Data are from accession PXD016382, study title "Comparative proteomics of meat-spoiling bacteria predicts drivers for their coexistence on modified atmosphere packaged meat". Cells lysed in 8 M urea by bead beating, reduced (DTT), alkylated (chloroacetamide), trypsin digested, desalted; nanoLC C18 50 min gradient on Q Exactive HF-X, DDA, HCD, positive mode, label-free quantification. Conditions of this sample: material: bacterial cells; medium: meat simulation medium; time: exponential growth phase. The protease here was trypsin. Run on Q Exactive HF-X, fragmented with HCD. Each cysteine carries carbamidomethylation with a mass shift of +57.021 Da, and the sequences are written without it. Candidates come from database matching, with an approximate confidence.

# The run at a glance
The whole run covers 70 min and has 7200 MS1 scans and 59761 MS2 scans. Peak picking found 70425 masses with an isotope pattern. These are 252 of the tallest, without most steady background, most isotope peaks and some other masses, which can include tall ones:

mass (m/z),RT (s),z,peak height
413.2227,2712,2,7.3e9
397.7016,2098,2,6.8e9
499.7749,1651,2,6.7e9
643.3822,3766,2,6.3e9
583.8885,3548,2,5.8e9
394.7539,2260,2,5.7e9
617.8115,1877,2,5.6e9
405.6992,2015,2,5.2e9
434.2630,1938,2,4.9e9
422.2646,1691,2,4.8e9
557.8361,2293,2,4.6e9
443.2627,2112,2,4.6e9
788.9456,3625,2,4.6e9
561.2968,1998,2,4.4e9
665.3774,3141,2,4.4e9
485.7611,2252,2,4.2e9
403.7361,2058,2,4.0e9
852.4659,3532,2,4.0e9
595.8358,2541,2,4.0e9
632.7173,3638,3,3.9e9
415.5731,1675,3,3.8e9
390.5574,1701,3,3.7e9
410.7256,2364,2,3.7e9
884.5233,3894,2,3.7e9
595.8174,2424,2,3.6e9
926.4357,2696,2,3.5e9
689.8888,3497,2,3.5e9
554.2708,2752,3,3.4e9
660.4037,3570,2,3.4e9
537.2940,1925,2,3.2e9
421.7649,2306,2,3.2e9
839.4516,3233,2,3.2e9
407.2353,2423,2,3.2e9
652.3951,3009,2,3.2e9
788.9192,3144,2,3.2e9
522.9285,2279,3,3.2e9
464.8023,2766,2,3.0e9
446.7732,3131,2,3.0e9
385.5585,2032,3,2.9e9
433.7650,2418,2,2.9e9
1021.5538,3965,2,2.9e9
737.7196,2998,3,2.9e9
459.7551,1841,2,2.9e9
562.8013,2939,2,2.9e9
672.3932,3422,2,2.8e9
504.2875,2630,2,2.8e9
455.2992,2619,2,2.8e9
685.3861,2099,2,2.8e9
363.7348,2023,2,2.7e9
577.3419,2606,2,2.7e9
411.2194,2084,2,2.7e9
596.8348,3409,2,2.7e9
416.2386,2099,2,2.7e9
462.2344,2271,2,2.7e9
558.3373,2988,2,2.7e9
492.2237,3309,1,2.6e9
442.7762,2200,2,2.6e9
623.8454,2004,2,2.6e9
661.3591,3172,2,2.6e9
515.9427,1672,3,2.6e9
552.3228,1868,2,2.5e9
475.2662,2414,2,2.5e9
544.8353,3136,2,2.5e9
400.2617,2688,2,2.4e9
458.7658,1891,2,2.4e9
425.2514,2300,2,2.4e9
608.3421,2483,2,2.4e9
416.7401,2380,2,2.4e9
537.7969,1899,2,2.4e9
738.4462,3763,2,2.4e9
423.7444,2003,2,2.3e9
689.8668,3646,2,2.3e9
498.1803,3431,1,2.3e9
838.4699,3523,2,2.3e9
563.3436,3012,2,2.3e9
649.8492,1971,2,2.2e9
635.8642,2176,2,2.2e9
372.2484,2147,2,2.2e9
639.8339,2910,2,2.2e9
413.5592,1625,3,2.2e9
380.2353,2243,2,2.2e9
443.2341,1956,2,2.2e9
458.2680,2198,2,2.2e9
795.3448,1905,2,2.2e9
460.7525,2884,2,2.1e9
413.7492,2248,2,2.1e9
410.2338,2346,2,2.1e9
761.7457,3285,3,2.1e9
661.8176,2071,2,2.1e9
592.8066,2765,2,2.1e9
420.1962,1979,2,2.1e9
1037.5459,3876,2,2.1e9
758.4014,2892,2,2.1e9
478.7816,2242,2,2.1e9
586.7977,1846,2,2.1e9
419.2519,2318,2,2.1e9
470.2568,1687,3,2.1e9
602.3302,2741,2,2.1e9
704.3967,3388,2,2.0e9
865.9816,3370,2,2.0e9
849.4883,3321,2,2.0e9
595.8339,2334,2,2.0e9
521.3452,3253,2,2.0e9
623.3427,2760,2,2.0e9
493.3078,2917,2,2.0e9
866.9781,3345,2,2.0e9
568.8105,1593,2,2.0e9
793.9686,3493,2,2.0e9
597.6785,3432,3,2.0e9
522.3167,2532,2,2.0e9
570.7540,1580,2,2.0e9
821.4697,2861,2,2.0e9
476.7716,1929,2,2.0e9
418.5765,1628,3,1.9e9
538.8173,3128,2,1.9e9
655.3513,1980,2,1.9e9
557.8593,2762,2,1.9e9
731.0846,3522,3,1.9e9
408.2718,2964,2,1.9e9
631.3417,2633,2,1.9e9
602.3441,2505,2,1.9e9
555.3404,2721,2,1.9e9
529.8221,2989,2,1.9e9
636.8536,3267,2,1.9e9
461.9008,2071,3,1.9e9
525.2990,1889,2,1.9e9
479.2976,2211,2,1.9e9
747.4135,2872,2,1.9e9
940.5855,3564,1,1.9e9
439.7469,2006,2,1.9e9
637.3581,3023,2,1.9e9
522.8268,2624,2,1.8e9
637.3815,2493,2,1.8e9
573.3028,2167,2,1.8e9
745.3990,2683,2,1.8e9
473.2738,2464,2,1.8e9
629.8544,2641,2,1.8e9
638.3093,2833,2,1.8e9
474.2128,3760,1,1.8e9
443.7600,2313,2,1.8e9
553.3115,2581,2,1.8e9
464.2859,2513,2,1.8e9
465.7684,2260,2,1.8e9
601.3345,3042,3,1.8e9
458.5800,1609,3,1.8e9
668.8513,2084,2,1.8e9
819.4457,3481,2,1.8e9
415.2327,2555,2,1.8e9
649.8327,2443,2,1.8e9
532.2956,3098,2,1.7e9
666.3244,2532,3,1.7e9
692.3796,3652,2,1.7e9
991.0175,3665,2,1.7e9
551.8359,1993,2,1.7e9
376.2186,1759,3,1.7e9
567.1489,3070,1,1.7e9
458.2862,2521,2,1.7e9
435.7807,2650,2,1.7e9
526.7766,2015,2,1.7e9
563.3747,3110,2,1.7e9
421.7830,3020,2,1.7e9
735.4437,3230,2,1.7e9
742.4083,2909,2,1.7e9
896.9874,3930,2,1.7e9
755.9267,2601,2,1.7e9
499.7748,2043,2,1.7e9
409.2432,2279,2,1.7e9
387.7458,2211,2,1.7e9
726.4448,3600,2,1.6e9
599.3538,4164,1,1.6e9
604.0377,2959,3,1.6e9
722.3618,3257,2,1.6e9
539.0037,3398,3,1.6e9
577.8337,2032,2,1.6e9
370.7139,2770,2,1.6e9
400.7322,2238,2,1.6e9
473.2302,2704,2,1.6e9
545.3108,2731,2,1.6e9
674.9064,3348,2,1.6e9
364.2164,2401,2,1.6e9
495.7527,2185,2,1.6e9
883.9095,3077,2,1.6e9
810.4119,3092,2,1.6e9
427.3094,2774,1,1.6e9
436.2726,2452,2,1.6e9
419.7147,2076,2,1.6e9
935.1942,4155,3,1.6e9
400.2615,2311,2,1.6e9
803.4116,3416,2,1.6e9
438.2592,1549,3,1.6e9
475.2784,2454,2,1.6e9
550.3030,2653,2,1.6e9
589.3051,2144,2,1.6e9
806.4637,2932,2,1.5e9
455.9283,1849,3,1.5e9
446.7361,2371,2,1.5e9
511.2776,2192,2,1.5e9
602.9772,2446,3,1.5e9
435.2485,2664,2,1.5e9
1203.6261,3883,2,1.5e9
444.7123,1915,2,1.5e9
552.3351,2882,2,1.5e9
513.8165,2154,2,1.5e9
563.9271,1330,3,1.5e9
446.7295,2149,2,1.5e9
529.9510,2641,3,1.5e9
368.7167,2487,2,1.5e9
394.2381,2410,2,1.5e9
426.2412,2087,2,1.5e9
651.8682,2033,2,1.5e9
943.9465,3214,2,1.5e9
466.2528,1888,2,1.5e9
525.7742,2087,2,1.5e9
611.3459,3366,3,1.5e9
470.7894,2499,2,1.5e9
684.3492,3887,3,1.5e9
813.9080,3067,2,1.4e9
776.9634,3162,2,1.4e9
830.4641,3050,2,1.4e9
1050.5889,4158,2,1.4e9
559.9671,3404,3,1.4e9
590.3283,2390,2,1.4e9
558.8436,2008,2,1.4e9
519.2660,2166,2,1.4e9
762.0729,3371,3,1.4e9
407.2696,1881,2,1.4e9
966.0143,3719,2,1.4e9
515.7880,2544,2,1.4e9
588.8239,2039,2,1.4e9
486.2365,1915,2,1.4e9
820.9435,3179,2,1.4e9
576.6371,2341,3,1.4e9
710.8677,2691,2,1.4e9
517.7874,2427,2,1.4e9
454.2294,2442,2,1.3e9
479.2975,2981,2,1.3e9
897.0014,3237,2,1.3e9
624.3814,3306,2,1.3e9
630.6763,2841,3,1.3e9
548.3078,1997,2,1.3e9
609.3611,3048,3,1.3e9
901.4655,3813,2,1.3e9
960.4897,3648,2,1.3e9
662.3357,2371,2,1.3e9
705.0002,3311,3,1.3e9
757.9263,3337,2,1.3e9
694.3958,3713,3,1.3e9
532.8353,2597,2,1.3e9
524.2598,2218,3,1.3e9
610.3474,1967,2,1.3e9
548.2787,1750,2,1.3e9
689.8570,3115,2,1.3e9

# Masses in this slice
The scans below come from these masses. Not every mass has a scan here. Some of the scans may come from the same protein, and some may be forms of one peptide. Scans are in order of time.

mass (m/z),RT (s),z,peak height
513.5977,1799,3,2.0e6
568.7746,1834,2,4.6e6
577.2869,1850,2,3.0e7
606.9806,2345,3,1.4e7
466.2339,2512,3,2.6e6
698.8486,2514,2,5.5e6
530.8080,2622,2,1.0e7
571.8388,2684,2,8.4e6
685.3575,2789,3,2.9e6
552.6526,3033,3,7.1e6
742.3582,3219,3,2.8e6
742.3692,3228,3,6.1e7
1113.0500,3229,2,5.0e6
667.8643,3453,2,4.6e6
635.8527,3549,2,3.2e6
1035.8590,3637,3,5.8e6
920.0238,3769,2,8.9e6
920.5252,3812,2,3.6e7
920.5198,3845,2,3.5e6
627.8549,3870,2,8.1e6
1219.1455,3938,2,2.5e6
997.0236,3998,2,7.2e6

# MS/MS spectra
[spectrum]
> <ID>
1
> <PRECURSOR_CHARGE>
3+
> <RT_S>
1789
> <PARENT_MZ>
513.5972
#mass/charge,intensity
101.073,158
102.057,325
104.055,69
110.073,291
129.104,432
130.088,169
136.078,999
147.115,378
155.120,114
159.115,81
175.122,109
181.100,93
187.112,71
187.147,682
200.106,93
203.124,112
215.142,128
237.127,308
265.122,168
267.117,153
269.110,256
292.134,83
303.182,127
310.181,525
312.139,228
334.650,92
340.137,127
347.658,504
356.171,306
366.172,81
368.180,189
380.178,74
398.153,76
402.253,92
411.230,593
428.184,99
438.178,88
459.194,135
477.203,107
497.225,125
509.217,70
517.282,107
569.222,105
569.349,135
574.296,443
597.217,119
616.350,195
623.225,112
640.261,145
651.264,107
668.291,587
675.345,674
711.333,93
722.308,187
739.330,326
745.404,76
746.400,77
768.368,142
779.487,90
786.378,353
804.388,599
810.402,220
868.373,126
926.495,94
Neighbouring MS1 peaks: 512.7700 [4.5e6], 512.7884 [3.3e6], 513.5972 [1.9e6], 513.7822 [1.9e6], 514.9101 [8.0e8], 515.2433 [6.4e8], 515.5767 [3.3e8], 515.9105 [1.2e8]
Proposed peptide: YQKPQVDEM(ox)VAGR via the M+2 peak (prob. 45%)
Source protein: PTS sugar transporter subunit IIB (licB, A0A1D2L351), if the peptide is right
Peaks accounted for:
101.07 immonium Q
102.06 immonium E
104.06 immonium M
136.08 immonium Y
175.12 y1
292.13 b2
303.18 y3
402.25 y4
517.28 b4

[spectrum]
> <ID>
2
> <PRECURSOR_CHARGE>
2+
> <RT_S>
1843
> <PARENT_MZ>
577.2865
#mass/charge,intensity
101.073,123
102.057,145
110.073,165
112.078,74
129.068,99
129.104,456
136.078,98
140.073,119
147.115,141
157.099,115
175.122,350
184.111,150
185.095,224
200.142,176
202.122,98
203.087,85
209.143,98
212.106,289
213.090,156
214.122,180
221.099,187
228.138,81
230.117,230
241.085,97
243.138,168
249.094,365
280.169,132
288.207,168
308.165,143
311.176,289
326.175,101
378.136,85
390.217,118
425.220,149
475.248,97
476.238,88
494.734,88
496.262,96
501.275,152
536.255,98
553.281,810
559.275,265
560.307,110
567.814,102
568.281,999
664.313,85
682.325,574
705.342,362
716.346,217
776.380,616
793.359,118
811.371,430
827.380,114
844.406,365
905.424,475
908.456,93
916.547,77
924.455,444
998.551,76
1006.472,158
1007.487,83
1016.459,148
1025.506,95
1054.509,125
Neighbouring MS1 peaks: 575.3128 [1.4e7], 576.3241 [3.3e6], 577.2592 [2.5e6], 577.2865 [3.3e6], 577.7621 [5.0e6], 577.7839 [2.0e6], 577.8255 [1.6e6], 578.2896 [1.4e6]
Proposed peptide: QTLEEGASYR (prob. 99%)
Source protein: UDP-N-acetylenolpyruvoylglucosamine reductase (murB, A0A2X0PYL0)
Peaks accounted for:
101.07 a1
102.06 immonium E
129.07 internal-GA
136.08 immonium Y
175.12 y1
202.12 a2
212.11 b2-H2O
213.09 b2-NH3
230.12 b2
243.14 internal-LE
326.18 b3-NH3
425.22 y3
496.26 y4
536.26 y5-NH3
553.28 y5
568.28 precursor-H2O^2
664.31 y6-H2O
682.33 y6
793.36 y7-H2O
811.37 y7
924.46 y8
1007.49 y9-H2O
1025.51 y9

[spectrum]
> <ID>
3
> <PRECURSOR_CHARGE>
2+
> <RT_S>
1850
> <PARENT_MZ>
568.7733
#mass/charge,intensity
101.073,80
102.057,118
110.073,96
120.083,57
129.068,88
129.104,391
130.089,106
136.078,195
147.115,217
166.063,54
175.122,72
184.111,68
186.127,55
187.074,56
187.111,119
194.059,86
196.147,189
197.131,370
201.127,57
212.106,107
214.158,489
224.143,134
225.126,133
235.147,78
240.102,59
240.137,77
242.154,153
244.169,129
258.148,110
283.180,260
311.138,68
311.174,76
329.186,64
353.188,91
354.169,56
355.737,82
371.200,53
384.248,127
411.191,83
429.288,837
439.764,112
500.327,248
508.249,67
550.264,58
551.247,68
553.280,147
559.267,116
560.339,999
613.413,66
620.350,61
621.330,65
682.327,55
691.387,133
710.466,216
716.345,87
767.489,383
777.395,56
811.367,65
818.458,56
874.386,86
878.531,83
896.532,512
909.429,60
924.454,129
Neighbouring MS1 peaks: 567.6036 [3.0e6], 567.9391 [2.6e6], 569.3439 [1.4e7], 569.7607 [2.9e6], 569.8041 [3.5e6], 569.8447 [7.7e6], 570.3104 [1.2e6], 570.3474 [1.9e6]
Relative to scan 2, this peptide measures about 17.03 Da lighter. The peaks in common include that scan's y1, y5, y6, y7 and y8.
Proposed peptide: (pyro)-QTLEEGASYR (prob. 90%)
Source protein: UDP-N-acetylenolpyruvoylglucosamine reductase (murB, A0A2X0PYL0)
Peaks accounted for:
101.07 immonium Q
102.06 immonium E
136.08 immonium Y
175.12 y1
553.28 y5
682.33 y6
811.37 y7
924.45 y8

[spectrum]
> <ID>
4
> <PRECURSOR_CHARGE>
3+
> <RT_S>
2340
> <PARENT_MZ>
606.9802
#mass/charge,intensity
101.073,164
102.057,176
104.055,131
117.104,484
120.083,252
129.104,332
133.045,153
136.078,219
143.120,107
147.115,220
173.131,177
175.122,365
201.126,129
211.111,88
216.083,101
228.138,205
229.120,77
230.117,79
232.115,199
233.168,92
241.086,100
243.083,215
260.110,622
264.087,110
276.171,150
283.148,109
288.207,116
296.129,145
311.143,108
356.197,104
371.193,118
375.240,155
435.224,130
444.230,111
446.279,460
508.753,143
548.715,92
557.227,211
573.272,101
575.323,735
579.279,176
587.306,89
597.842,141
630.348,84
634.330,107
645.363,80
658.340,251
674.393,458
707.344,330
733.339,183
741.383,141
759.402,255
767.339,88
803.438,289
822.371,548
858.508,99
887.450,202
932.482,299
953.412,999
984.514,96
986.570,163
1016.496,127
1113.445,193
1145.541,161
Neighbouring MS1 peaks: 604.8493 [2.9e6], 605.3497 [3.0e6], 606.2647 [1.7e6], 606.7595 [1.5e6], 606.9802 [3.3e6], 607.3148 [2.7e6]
Proposed peptide: FGRPEATQEEVEAVTR (prob. 99%)
Source protein: Efflux ABC transporter (ATP-binding protein) (bmrC, A0A2X0QUT4)
Peaks accounted for:
101.07 immonium Q
102.06 immonium E
120.08 immonium F
175.12 y1
276.17 y2
371.19 b7-H2O^2
375.24 y3
435.22 b8-H2O^2
444.23 b8^2
446.28 y4
508.75 b9^2
573.27 b10^2
575.32 y5
587.31 b5
630.35 a6
658.34 b6
674.39 y6
741.38 b7-H2O
803.44 y7
887.45 b8
932.48 y8
1016.50 b9
1145.54 b10
Looks chimeric with: VCMDQCMIR, 2+, precursor 606.76. Ions: b2 260.11, y2 288.21, y4 579.28, y5 707.34, y6 822.37, y7 953.41, y8 1113.45

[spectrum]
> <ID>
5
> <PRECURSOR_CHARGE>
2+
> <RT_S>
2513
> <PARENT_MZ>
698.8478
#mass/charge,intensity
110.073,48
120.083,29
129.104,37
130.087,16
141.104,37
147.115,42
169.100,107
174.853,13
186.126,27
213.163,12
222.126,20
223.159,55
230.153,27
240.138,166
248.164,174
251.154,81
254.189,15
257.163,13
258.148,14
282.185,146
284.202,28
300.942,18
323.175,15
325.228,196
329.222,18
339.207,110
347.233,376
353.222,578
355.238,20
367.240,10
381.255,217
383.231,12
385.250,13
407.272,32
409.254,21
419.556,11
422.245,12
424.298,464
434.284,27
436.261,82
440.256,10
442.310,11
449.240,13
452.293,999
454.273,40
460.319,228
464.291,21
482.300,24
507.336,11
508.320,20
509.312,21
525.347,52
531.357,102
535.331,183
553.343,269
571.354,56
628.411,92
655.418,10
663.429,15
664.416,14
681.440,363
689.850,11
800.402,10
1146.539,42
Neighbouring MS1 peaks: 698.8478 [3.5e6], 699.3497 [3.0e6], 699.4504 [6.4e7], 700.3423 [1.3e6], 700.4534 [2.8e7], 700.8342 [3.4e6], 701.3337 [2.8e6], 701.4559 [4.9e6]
Proposed peptide: HLTNMSGSFFQK (prob. 90%)
Source protein: Efflux ABC transporter (ATP-binding protein) (bmrC, A0A2X0QUT4)
Peaks accounted for:
110.07 immonium H
120.08 immonium F
129.10 y1-H2O
130.09 y1-NH3
147.12 y1
223.16 a2
251.15 b2
257.16 y2-H2O
258.15 y2-NH3
422.25 y3
800.40 y7
1146.54 y10

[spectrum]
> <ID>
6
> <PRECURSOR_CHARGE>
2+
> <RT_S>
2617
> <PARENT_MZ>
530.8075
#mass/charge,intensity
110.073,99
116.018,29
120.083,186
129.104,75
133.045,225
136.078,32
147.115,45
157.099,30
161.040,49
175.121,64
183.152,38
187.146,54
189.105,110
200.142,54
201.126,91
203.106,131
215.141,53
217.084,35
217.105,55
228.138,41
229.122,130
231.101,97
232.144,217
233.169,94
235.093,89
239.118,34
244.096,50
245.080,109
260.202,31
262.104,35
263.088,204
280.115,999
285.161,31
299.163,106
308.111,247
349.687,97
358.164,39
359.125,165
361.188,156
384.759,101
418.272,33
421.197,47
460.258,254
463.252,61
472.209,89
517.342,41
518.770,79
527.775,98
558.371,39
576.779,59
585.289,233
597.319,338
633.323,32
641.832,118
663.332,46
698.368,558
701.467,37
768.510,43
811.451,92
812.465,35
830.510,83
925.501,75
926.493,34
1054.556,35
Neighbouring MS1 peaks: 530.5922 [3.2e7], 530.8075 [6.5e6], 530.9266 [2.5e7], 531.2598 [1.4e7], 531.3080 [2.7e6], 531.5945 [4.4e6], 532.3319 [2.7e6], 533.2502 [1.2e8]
Proposed peptide: TEEAIVSALK (prob. 90%)
Source protein: Efflux ABC transporter (ATP-binding protein) (bmrC, A0A2X0QUT4)
Peaks accounted for:
129.10 y1-H2O
147.12 y1
203.11 a2
231.10 b2
260.20 y2
418.27 y4
517.34 y5
701.47 y7
830.51 y8
Looks chimeric with: CFIDENITHVEGR, 3+, precursor 530.59. Ions: y1 175.12, y2 232.14, b2 308.11, y3 361.19, b3 421.20, y4 460.26, y5 597.32, y6 698.37, y7 811.45, y8 925.50

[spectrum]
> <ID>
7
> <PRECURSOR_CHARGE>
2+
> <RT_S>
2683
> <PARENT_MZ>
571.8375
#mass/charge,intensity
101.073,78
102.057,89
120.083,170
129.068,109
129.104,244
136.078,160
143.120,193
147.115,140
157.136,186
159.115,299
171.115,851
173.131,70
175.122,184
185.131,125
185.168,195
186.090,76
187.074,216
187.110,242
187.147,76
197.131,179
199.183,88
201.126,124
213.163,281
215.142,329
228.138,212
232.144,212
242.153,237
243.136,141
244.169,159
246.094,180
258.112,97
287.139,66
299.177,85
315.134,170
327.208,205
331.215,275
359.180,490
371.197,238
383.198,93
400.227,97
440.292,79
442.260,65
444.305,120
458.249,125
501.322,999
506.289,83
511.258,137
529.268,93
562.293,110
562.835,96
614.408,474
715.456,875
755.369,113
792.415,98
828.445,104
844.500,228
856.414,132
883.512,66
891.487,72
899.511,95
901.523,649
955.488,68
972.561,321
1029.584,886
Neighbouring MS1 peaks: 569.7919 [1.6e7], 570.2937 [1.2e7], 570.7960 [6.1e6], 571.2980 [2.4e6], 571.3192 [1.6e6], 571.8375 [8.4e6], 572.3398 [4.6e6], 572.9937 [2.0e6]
Proposed peptide: IGAGETLGIVGR (prob. 99%)
Source protein: Efflux ABC transporter (ATP-binding protein) (bmrC, A0A2X0QUT4)
Peaks accounted for:
101.07 internal-GA-CO
102.06 immonium E
129.07 internal-GA
143.12 a2
171.12 b2
175.12 y1
185.17 internal-IV-CO
186.09 internal-GAG
187.07 internal-GE
187.15 internal-TL-CO
197.13 internal-TL-H2O
213.16 internal-IV
215.14 internal-TL
232.14 y2
242.15 b3
258.11 internal-AGE
299.18 b4
315.13 internal-GAGE
327.21 internal-GIVG
331.22 y3
442.26 y9-H2O^2
501.32 y5
506.29 y11-H2O^2
511.26 b6-H2O
529.27 b6
562.84 precursor-H2O^2
614.41 y6
715.46 y7
844.50 y8
883.51 y9-H2O
901.52 y9
972.56 y10
1029.58 y11

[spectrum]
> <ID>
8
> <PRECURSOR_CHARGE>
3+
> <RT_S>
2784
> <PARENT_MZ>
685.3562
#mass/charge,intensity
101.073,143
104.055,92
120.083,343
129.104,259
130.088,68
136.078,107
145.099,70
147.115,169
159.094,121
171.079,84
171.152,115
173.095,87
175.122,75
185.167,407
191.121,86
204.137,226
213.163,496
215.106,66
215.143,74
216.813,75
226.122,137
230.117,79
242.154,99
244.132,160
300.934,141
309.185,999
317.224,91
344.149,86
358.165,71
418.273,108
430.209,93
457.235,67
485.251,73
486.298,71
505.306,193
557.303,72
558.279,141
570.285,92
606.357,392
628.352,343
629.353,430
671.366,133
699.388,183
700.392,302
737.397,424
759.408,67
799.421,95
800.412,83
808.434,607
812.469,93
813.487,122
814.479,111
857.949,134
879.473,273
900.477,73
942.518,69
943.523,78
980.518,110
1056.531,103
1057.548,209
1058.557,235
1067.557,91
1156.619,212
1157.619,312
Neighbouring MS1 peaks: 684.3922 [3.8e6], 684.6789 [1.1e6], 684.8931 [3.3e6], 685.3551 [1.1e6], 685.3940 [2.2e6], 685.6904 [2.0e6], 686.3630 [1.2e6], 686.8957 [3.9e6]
Proposed peptide: DKWQLQTSSTAAMTSTLGK (prob. 99%)
Source protein: Glycine/betaine ABC transporter (opuAC, A0A1D2K3G7)
Peaks accounted for:
101.07 immonium Q
104.06 immonium M
129.10 y1-H2O
130.09 y1-NH3
147.12 y1
159.09 immonium W
204.14 y2
226.12 b2-H2O
244.13 b2
317.22 y3
418.27 y4
430.21 b3
485.25 b8-H2O^2
505.31 y5
558.28 b4
606.36 y6
671.37 b5
737.40 y7
799.42 b6
808.43 y8
879.47 y9
900.48 b7
980.52 y10
1056.53 b9-H2O
1067.56 y11

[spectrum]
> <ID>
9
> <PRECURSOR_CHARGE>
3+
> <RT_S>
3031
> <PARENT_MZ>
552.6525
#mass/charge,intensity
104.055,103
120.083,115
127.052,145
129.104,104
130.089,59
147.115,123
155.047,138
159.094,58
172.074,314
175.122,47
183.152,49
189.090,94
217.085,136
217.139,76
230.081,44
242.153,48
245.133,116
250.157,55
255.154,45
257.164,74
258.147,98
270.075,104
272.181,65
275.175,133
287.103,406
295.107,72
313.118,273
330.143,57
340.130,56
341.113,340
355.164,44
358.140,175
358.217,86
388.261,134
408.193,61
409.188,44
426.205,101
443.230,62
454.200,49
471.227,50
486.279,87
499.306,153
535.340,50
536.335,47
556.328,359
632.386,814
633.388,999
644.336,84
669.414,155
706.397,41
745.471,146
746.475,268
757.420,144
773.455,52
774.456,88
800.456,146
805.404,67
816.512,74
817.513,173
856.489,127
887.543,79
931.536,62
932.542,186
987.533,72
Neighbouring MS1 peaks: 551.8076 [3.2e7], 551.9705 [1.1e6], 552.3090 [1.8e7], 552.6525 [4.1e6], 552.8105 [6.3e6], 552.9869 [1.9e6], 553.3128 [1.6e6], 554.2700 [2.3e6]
Proposed peptide: KIDTADIVMLGPQVR (prob. 99%)
Source protein: PTS sugar transporter subunit IIB (licB, A0A1D2L351)
Peaks accounted for:
104.06 immonium M
175.12 y1
250.16 y4^2
257.16 y2-NH3
499.31 y4
556.33 y5
644.34 b6
669.41 y6
757.42 b7
800.46 y7
856.49 b8
987.53 b9

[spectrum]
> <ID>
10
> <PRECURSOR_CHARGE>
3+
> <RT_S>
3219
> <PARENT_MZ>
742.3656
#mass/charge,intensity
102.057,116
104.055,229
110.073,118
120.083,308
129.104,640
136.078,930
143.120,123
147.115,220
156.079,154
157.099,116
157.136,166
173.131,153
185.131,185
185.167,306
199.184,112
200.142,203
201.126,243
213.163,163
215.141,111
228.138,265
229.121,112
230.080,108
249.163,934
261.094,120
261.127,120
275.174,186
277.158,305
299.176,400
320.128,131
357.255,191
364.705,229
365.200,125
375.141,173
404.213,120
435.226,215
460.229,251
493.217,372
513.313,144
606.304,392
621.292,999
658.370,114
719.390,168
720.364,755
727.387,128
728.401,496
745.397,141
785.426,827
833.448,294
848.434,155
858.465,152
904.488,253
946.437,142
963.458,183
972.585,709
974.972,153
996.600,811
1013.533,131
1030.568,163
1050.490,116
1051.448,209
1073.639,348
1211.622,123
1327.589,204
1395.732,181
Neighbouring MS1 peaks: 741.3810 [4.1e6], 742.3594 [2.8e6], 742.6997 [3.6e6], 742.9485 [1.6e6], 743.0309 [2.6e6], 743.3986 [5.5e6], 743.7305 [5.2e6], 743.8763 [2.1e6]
Proposed peptide: LYSDFKDDLDDLGPNLEGAK (prob. 90%)
Source protein: Glycine/betaine ABC transporter (opuAC, A0A1D2K3G7)
Peaks accounted for:
102.06 immonium E
120.08 immonium F
129.10 y1-H2O
136.08 immonium Y
147.12 y1
200.14 y2-H2O
201.13 y2-NH3
249.16 a2
275.17 y3
277.16 b2
364.71 y7^2
404.21 y4
728.40 y7
785.43 y8
974.97 y18^2
1013.53 y10
1327.59 b11
Looks chimeric with: ALNITPSATLVISGK, 2+, precursor 742.95. Ions: b2 185.13, b3 299.18, b5 513.31, y10 972.59, y11 1073.64

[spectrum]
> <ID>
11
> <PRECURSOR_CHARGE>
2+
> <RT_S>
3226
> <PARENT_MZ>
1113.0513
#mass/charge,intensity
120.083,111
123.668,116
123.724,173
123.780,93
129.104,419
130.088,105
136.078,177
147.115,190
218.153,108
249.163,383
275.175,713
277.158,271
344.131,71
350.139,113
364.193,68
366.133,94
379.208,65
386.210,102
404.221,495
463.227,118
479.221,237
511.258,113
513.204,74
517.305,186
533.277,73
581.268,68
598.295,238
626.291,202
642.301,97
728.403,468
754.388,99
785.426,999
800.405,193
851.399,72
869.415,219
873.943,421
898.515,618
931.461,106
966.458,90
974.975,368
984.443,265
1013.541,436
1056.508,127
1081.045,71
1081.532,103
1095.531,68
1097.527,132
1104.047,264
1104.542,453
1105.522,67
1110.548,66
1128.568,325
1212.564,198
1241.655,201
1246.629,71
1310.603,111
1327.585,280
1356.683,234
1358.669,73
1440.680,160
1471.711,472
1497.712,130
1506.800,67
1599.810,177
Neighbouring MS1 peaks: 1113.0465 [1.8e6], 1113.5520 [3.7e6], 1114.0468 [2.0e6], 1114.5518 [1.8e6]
The same neutral mass as scan 10, in a different charge state and at about the same time. The peaks in common include scan 10's b11, y1, y3, y4, y7, y8, y10 and y18^2.
Proposed peptide: LYSDFKDDLDDLGPNLEGAK (prob. 99%)
Source protein: Glycine/betaine ABC transporter (opuAC, A0A1D2K3G7)
Peaks accounted for:
120.08 immonium F
129.10 y1-H2O
130.09 y1-NH3
136.08 immonium Y
147.12 y1
218.15 y2
249.16 a2
275.18 y3
277.16 b2
350.14 internal-SDF
364.19 b3
366.13 internal-YSD
386.21 y4-H2O
404.22 y4
479.22 b4
511.26 internal-PNLEG
513.20 internal-YSDF
517.31 y5
598.30 a5
626.29 b5
728.40 y7
754.39 b6
785.43 y8
800.41 y15^2
851.40 b7-H2O
869.42 b7
873.94 y16^2
898.52 y9
931.46 y17^2
966.46 y18-NH3^2
974.98 y18^2
984.44 b8
1013.54 y10
1056.51 y19^2
1097.53 b9
1104.05 precursor-H2O^2
1104.54 precursor-NH3^2
1110.55 y11-H2O
1128.57 y11
1212.56 b10
1241.66 y12
1327.59 b11
1356.68 y13
1440.68 b12
1471.71 y14
1599.81 y15

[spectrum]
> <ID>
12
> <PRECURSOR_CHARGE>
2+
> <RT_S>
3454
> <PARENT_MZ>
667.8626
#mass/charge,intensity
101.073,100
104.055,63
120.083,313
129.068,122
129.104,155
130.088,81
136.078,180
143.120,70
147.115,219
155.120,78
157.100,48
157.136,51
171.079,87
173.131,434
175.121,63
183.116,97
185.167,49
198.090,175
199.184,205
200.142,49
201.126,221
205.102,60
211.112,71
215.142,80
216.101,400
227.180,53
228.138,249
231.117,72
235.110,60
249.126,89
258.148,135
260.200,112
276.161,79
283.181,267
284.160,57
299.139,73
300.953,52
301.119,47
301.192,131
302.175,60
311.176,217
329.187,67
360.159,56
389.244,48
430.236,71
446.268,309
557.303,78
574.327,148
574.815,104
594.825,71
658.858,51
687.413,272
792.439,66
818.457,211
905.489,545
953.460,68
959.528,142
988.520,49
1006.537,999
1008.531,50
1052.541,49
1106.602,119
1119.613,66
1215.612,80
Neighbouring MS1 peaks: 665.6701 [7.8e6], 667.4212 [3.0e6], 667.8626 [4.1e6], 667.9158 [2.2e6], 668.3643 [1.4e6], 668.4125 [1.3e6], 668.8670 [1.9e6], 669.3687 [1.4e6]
Proposed peptide: GASITSMLQGLEK (prob. 99%)
Source protein: MarR family transcriptional regulator (BTBSAS_10050, A0A1D2LLG5)
Peaks accounted for:
101.07 a2
104.06 immonium M
129.07 b2
129.10 y1-H2O
130.09 y1-NH3
147.12 y1
173.13 internal-SI-CO
183.12 internal-SI-H2O
198.09 b3-H2O
201.13 internal-SI
215.14 internal-IT
216.10 b3
258.15 y2-H2O
276.16 y2
301.19 a4
302.18 internal-SIT
311.18 b4-H2O
329.19 b4
389.24 y3
430.24 b5
446.27 y4
557.30 y5-NH3
574.33 y5
594.83 y11-H2O^2
658.86 precursor-H2O^2
687.41 y6
818.46 y7
905.49 y8
988.52 y9-H2O
1006.54 y9

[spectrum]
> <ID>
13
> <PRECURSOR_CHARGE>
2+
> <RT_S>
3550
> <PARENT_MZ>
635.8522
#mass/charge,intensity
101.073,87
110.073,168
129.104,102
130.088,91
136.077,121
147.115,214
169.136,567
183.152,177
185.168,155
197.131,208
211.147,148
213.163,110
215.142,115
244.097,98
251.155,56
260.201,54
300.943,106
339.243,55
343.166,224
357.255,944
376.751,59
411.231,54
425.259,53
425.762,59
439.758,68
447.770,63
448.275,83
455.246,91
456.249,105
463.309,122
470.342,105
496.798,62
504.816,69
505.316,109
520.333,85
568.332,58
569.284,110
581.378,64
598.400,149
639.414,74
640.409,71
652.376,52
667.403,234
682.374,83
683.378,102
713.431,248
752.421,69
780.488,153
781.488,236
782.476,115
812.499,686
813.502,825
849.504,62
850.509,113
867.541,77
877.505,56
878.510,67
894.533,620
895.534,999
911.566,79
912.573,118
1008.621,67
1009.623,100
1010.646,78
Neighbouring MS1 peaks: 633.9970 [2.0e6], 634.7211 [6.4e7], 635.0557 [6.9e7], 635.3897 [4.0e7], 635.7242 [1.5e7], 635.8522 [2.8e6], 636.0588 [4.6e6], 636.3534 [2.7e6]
Proposed peptide: EIYLM(ox)LLMTK (prob. 40%); or EIYLMLLM(ox)TK (prob. 20%)
Same sequence; the site is what is uncertain.
Source protein: Cof-type HAD-IIB family hydrolase (BTBSAS_40132, A0A1D2KMY5), if the peptide is right
Fragments explained for the leading candidate:
130.09 y1-NH3
136.08 immonium Y
147.12 y1
215.14 a2

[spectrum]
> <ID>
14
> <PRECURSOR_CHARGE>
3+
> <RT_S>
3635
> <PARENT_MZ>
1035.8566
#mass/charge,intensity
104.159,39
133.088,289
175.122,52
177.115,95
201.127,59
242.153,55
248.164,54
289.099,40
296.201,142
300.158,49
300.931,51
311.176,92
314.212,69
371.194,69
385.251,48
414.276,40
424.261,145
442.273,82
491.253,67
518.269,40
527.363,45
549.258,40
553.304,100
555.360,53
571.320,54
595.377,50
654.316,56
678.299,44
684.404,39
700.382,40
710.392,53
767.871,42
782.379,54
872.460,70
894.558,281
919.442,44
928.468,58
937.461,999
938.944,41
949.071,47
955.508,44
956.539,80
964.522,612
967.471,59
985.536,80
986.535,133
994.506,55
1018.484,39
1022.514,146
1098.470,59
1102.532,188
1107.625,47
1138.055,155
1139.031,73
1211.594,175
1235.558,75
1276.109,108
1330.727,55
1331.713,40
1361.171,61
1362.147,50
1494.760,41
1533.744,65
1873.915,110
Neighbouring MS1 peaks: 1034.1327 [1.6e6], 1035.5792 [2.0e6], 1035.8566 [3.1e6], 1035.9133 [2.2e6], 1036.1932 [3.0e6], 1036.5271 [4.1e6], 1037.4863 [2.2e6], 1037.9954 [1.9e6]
Proposed peptide: LSLAGLEFACGIPGSVGGALHMNAGAYGGETK (prob. 99%)
Source protein: UDP-N-acetylenolpyruvoylglucosamine reductase (murB, A0A2X0PYL0)
Peaks accounted for:
201.13 b2
242.15 internal-LAG
248.16 y2
289.10 internal-ACG
296.20 b3-H2O
300.16 internal-GLE
314.21 b3
385.25 b4
414.28 a5
424.26 b5-H2O
442.27 b5
491.25 y5
527.36 a6
555.36 b6
654.32 y6
684.40 b7
782.38 y8
937.46 y20^2
967.47 y10
1022.51 y22^2
1102.53 y23^2
1138.06 y24^2
1211.59 y25^2
1235.56 y12
1276.11 y26^2
1361.17 y28^2
1533.74 y16
1873.92 y20

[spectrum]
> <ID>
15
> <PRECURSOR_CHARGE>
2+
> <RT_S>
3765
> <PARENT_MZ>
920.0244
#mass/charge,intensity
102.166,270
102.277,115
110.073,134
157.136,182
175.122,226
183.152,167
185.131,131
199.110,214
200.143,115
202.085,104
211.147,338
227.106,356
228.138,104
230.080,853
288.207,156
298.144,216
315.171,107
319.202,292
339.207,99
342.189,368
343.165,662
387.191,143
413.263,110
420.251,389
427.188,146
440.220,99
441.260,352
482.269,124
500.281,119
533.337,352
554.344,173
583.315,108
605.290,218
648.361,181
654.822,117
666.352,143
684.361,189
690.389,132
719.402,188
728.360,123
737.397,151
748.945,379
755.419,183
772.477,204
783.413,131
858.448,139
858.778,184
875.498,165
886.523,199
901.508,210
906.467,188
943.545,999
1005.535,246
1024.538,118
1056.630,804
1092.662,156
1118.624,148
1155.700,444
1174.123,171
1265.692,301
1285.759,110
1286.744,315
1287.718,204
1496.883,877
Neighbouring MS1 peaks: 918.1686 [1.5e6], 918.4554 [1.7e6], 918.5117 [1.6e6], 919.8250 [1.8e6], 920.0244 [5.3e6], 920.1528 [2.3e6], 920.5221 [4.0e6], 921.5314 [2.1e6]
Proposed peptide: NDIPLMVLGNGSNLIIR (prob. 99%)
Source protein: UDP-N-acetylenolpyruvoylglucosamine reductase (murB, A0A2X0PYL0)
Peaks accounted for:
175.12 y1
183.15 internal-IP-CO
200.14 internal-NL-CO
202.09 a2
211.15 internal-IP
228.14 internal-NL
230.08 b2
288.21 y2
315.17 a3
342.19 internal-PLM
343.17 b3
440.22 b4
441.26 internal-PLMV
554.34 internal-PLMVL
748.95 y14^2
755.42 a7
772.48 y7
783.41 b7
886.52 y8
943.55 y9
1056.63 y10
1155.70 y11
1286.74 y12
1496.88 y14
Looks chimeric with: LAPEAEVNDGLFHVFIVTDSSVIER, 3+, precursor 919.82. Ions: b2 185.13, b5 482.27, y6 690.39, y8 906.47, y9 1005.54, y10 1118.62, y11 1265.69

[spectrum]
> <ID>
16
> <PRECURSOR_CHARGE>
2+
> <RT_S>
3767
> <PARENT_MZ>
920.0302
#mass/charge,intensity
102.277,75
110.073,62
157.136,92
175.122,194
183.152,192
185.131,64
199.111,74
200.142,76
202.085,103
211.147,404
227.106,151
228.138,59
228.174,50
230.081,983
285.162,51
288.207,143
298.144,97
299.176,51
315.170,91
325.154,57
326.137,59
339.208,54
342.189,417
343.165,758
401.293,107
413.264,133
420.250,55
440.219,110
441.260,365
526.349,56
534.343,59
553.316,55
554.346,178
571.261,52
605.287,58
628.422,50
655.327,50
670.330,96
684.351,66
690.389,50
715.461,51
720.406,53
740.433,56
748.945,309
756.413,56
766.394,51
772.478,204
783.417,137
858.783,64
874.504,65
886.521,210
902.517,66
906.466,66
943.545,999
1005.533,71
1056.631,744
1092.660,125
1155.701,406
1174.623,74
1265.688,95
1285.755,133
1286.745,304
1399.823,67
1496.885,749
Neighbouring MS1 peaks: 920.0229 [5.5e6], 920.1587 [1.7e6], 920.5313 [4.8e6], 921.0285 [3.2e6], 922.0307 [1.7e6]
Same precursor as scan 15 and at about the same time. The peaks in common include that scan's y7, y8, y9, y10, y11, y12, y14 and y14^2.
Proposed peptide: NDIPLMVLGNGSNLIIR (prob. 99%)
Source protein: UDP-N-acetylenolpyruvoylglucosamine reductase (murB, A0A2X0PYL0)
Peaks accounted for:
175.12 y1
183.15 internal-IP-CO
200.14 internal-NL-CO
202.09 a2
211.15 internal-IP
228.14 internal-NL
230.08 b2
285.16 internal-LGN
288.21 y2
315.17 a3
325.15 b3-H2O
326.14 b3-NH3
342.19 internal-PLM
343.17 b3
401.29 y3
440.22 b4
441.26 internal-PLMV
554.35 internal-PLMVL
628.42 y5
684.35 b6
715.46 y6
740.43 y14-NH3^2
748.95 y14^2
766.39 b7-NH3
772.48 y7
783.42 b7
886.52 y8
943.55 y9
1056.63 y10
1155.70 y11
1286.75 y12
1399.82 y13
1496.89 y14
Looks chimeric with: LAPEAEVNDGLFHVFIVTDSSVIER, 3+, precursor 919.82. Ions: b2 185.13, y6 690.39, y8 906.47, y9 1005.53, y11 1265.69

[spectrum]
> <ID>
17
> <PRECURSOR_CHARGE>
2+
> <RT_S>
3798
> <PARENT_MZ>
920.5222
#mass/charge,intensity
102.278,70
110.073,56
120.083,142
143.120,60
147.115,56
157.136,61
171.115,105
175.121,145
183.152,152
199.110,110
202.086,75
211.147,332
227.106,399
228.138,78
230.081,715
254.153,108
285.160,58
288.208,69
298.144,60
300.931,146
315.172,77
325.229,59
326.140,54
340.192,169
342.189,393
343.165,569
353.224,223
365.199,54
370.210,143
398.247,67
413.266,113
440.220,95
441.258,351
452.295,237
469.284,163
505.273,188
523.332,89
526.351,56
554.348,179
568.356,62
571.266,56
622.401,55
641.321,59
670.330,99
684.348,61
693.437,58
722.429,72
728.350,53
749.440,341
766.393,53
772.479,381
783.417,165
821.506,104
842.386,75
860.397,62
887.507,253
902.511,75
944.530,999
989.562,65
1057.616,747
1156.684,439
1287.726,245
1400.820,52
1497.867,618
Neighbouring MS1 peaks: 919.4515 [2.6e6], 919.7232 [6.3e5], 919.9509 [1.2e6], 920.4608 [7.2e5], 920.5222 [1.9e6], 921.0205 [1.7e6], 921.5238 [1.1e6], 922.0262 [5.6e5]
Against scan 16, this peptide measures about 0.98 Da heavier. The peaks in common include that scan's b2, b3, b4, b6, b7, y1, y2 and y7. Shifted by that mass: that scan's y8 to 887.51, y9 to 944.53, y10 to 1057.62, y11 to 1156.68, y12 to 1287.73.
Proposed peptide: NDIPLMVLGN(deam)GSNLIIR (prob. 99%)
Source protein: UDP-N-acetylenolpyruvoylglucosamine reductase (murB, A0A2X0PYL0)
Peaks accounted for:
143.12 internal-LG-CO
171.12 internal-LG
175.12 y1
183.15 internal-IP-CO
202.09 a2
211.15 internal-IP
228.14 internal-NL
230.08 b2
288.21 y2
315.17 a3
326.14 b3-NH3
342.19 internal-PLM
343.17 b3
440.22 b4
441.26 internal-PLMV
554.35 internal-PLMVL
684.35 b6
749.44 y14^2
766.39 b7-NH3
772.48 y7
783.42 b7
887.51 y8
944.53 y9
1057.62 y10
1156.68 y11
1287.73 y12
1400.82 y13
1497.87 y14

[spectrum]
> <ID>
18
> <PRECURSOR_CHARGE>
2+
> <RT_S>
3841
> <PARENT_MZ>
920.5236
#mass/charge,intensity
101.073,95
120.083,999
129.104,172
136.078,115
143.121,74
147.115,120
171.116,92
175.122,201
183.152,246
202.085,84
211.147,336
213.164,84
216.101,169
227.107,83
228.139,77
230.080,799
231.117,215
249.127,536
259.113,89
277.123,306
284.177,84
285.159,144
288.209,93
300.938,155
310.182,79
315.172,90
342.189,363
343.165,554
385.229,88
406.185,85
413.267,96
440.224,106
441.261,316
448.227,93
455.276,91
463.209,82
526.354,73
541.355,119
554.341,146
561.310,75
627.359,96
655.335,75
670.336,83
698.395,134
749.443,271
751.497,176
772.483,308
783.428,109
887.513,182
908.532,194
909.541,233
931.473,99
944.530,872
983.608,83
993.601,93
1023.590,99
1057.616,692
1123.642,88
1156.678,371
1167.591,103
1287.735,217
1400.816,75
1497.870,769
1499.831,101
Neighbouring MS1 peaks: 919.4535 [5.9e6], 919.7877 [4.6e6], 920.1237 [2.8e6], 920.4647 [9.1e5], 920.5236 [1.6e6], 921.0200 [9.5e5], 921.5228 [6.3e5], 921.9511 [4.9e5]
The same precursor as scan 17. The peaks in common include that scan's y8, y9, y10, y11, y12, y13, y14 and y14^2.
Proposed peptide: NDIPLMVLGN(deam)GSNLIIR (prob. 98%)
Source protein: UDP-N-acetylenolpyruvoylglucosamine reductase (murB, A0A2X0PYL0)
Peaks accounted for:
175.12 y1
202.09 a2
230.08 b2
288.21 y2
315.17 a3
342.19 internal-PLM
343.17 b3
440.22 b4
441.26 internal-PLMV
455.28 internal-IPLM
554.34 internal-PLMVL
749.44 y14^2
772.48 y7
887.51 y8
944.53 y9
1057.62 y10
1156.68 y11
1287.74 y12
1400.82 y13
1497.87 y14

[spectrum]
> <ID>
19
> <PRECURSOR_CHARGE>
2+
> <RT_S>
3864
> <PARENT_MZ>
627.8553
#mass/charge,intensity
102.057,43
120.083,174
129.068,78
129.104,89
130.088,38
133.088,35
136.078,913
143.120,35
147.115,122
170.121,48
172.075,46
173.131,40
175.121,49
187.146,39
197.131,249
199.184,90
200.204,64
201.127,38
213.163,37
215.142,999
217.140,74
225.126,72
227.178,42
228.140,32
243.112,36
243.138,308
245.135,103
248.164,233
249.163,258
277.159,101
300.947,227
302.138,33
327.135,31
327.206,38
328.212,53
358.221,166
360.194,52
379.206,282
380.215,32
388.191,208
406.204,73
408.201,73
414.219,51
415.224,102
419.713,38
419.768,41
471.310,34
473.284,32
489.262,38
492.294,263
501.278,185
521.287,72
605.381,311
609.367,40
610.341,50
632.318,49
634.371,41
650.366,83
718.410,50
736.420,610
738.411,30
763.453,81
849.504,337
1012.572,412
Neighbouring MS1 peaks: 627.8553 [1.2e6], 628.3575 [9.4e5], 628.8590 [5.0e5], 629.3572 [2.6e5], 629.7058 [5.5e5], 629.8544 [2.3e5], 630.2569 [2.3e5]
Proposed peptide: EIYLMLLMTK (prob. 99%)
Source protein: Cof-type HAD-IIB family hydrolase (BTBSAS_40132, A0A1D2KMY5)
Peaks accounted for:
102.06 a1
129.10 y1-H2O
130.09 y1-NH3
136.08 immonium Y
147.12 y1
199.18 internal-LL-CO
215.14 a2
217.14 internal-LM-CO
225.13 b2-H2O
227.18 internal-LL
243.14 b2
245.14 internal-LM
248.16 y2
249.16 internal-IY-CO
277.16 internal-IY
358.22 internal-LML
379.21 y3
388.19 b3-H2O
406.20 b3
408.20 internal-YLM
471.31 internal-LMLL
489.26 internal-MLLM
492.29 y4
501.28 b4-H2O
521.29 internal-IYLM
605.38 y5
632.32 b5-H2O
718.41 y6-H2O
736.42 y6
849.50 y7
1012.57 y8

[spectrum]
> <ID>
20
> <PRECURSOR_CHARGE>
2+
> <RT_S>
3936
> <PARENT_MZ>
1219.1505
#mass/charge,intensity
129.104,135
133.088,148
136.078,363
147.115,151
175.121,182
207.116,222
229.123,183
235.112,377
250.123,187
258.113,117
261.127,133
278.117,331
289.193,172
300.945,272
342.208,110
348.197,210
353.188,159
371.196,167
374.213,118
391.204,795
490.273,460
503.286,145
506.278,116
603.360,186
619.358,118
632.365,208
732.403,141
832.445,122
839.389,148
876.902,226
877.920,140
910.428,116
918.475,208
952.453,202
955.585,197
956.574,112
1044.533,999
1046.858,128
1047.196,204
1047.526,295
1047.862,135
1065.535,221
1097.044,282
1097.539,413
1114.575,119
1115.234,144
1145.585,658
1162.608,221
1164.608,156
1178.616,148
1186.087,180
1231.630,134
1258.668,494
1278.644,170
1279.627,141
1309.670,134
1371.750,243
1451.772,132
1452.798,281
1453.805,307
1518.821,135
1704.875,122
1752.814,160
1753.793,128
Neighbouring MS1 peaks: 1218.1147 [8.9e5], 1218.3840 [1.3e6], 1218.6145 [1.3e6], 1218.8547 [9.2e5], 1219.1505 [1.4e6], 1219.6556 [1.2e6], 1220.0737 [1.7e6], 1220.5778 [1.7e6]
Proposed peptide: NYIVLEADFLLTPDAEETIAAK via the M+1 peak (prob. 99%)
Source protein: UDP-N-acetylenolpyruvoylglucosamine reductase (murB, A0A2X0PYL0)
Peaks accounted for:
129.10 y1-H2O
136.08 immonium Y
147.12 y1
250.12 a2
278.12 b2
289.19 y3
342.21 internal-VLE
391.20 b3
490.27 b4
603.36 b5
632.37 y6
732.40 b6
832.45 y8
918.48 b8
1044.53 y10
1047.53 b9-H2O
1065.54 b9
1145.59 y11
1178.62 b10
1258.67 y12
1371.75 y13
1518.82 y14
1704.88 y16

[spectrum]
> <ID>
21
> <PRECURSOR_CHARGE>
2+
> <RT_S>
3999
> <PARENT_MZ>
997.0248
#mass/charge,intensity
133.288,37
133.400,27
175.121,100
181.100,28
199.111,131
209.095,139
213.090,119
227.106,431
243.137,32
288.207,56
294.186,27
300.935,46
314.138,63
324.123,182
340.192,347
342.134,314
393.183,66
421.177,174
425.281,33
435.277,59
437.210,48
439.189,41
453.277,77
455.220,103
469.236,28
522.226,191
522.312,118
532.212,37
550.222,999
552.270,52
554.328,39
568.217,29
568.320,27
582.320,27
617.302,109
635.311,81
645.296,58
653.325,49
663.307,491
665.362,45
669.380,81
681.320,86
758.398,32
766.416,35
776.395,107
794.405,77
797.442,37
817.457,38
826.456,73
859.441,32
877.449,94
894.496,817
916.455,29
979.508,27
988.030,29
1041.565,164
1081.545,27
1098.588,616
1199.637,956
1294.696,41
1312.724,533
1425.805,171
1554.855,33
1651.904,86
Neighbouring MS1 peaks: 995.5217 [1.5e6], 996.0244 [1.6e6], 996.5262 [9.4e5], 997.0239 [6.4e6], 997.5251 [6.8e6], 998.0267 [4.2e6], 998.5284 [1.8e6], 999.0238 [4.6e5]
Proposed peptide: EPDPELLTGFPQFSFLR (prob. 99%)
Source protein: Cof-type HAD-IIB family hydrolase (BTBSAS_40132, A0A1D2KMY5)
Peaks accounted for:
175.12 y1
199.11 a2
209.10 b2-H2O
213.09 internal-PD
227.11 b2
243.14 internal-EL
288.21 y2
314.14 a3
324.12 b3-H2O
340.19 internal-PEL
342.13 b3
421.18 b4-H2O
435.28 y3
439.19 b4
453.28 internal-PELL
455.22 internal-DPEL
522.31 y4
550.22 b5-H2O
552.27 internal-PDPEL
554.33 internal-PELLT
653.33 a6
663.31 b6-H2O
665.36 internal-PDPELL
669.38 y5
681.32 b6
776.40 b7-H2O
794.41 b7
797.44 y6
817.46 y14-H2O^2
826.46 y14^2
877.45 b8-H2O
894.50 y7
1041.57 y8
1081.55 b10-H2O
1098.59 y9
1199.64 y10
1312.72 y11
1425.81 y12
1554.86 y13
1651.90 y14

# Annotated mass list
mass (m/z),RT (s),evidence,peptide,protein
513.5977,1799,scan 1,YQKPQVDEM(ox)VAGR via the M+2 peak (only a guess),"licB, if the peptide is right"
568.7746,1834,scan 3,(pyro)-QTLEEGASYR,murB
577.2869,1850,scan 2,QTLEEGASYR,murB
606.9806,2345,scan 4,FGRPEATQEEVEAVTR,bmrC
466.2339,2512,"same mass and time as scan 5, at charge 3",HLTNMSGSFFQK,bmrC
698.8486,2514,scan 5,HLTNMSGSFFQK,bmrC
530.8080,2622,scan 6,TEEAIVSALK,bmrC
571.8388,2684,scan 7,IGAGETLGIVGR,bmrC
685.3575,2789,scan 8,DKWQLQTSSTAAMTSTLGK,opuAC
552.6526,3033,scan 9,KIDTADIVMLGPQVR,licB
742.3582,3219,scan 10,LYSDFKDDLDDLGPNLEGAK,opuAC
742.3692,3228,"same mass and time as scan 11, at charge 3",LYSDFKDDLDDLGPNLEGAK,opuAC
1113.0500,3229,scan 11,LYSDFKDDLDDLGPNLEGAK,opuAC
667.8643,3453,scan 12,GASITSMLQGLEK,MarR family transcriptional regulator (A0A1D2LLG5)
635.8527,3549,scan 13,EIYLM(ox)LLMTK (only a guess),"Cof-type HAD-IIB family hydrolase (A0A1D2KMY5), if the peptide is right"
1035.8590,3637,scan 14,LSLAGLEFACGIPGSVGGALHMNAGAYGGETK,murB
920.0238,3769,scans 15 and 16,NDIPLMVLGNGSNLIIR,murB
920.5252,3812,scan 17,NDIPLMVLGN(deam)GSNLIIR,murB
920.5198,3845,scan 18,NDIPLMVLGN(deam)GSNLIIR,murB
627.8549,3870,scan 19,EIYLMLLMTK,Cof-type HAD-IIB family hydrolase (A0A1D2KMY5)
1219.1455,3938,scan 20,NYIVLEADFLLTPDAEETIAAK via the M+1 peak,murB
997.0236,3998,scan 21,EPDPELLTGFPQFSFLR,Cof-type HAD-IIB family hydrolase (A0A1D2KMY5)

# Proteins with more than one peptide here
- Scans 2, 3, 14, 15, 16, 17, 18 and 20: 4 peptides of UDP-N-acetylenolpyruvoylglucosamine reductase (murB, A0A2X0PYL0). These scans cover residues 58-74, 116-147, 168-177 and 185-206 of its 307 residues.
- Scans 4, 5, 6 and 7: 4 peptides of Efflux ABC transporter (ATP-binding protein) (bmrC, A0A2X0QUT4). These scans cover residues 99-110, 359-370, 432-447 and 507-516 of its 582 residues.
- Scans 8, 10 and 11: 2 peptides of Glycine/betaine ABC transporter (opuAC, A0A1D2K3G7). These scans cover residues 65-83 and 257-276 of its 297 residues.
- Scans 19 and 21: 2 peptides of Cof-type HAD-IIB family hydrolase (BTBSAS_40132, A0A1D2KMY5). These scans cover residues 143-169 of its 257 residues. Scan 13 may belong here too.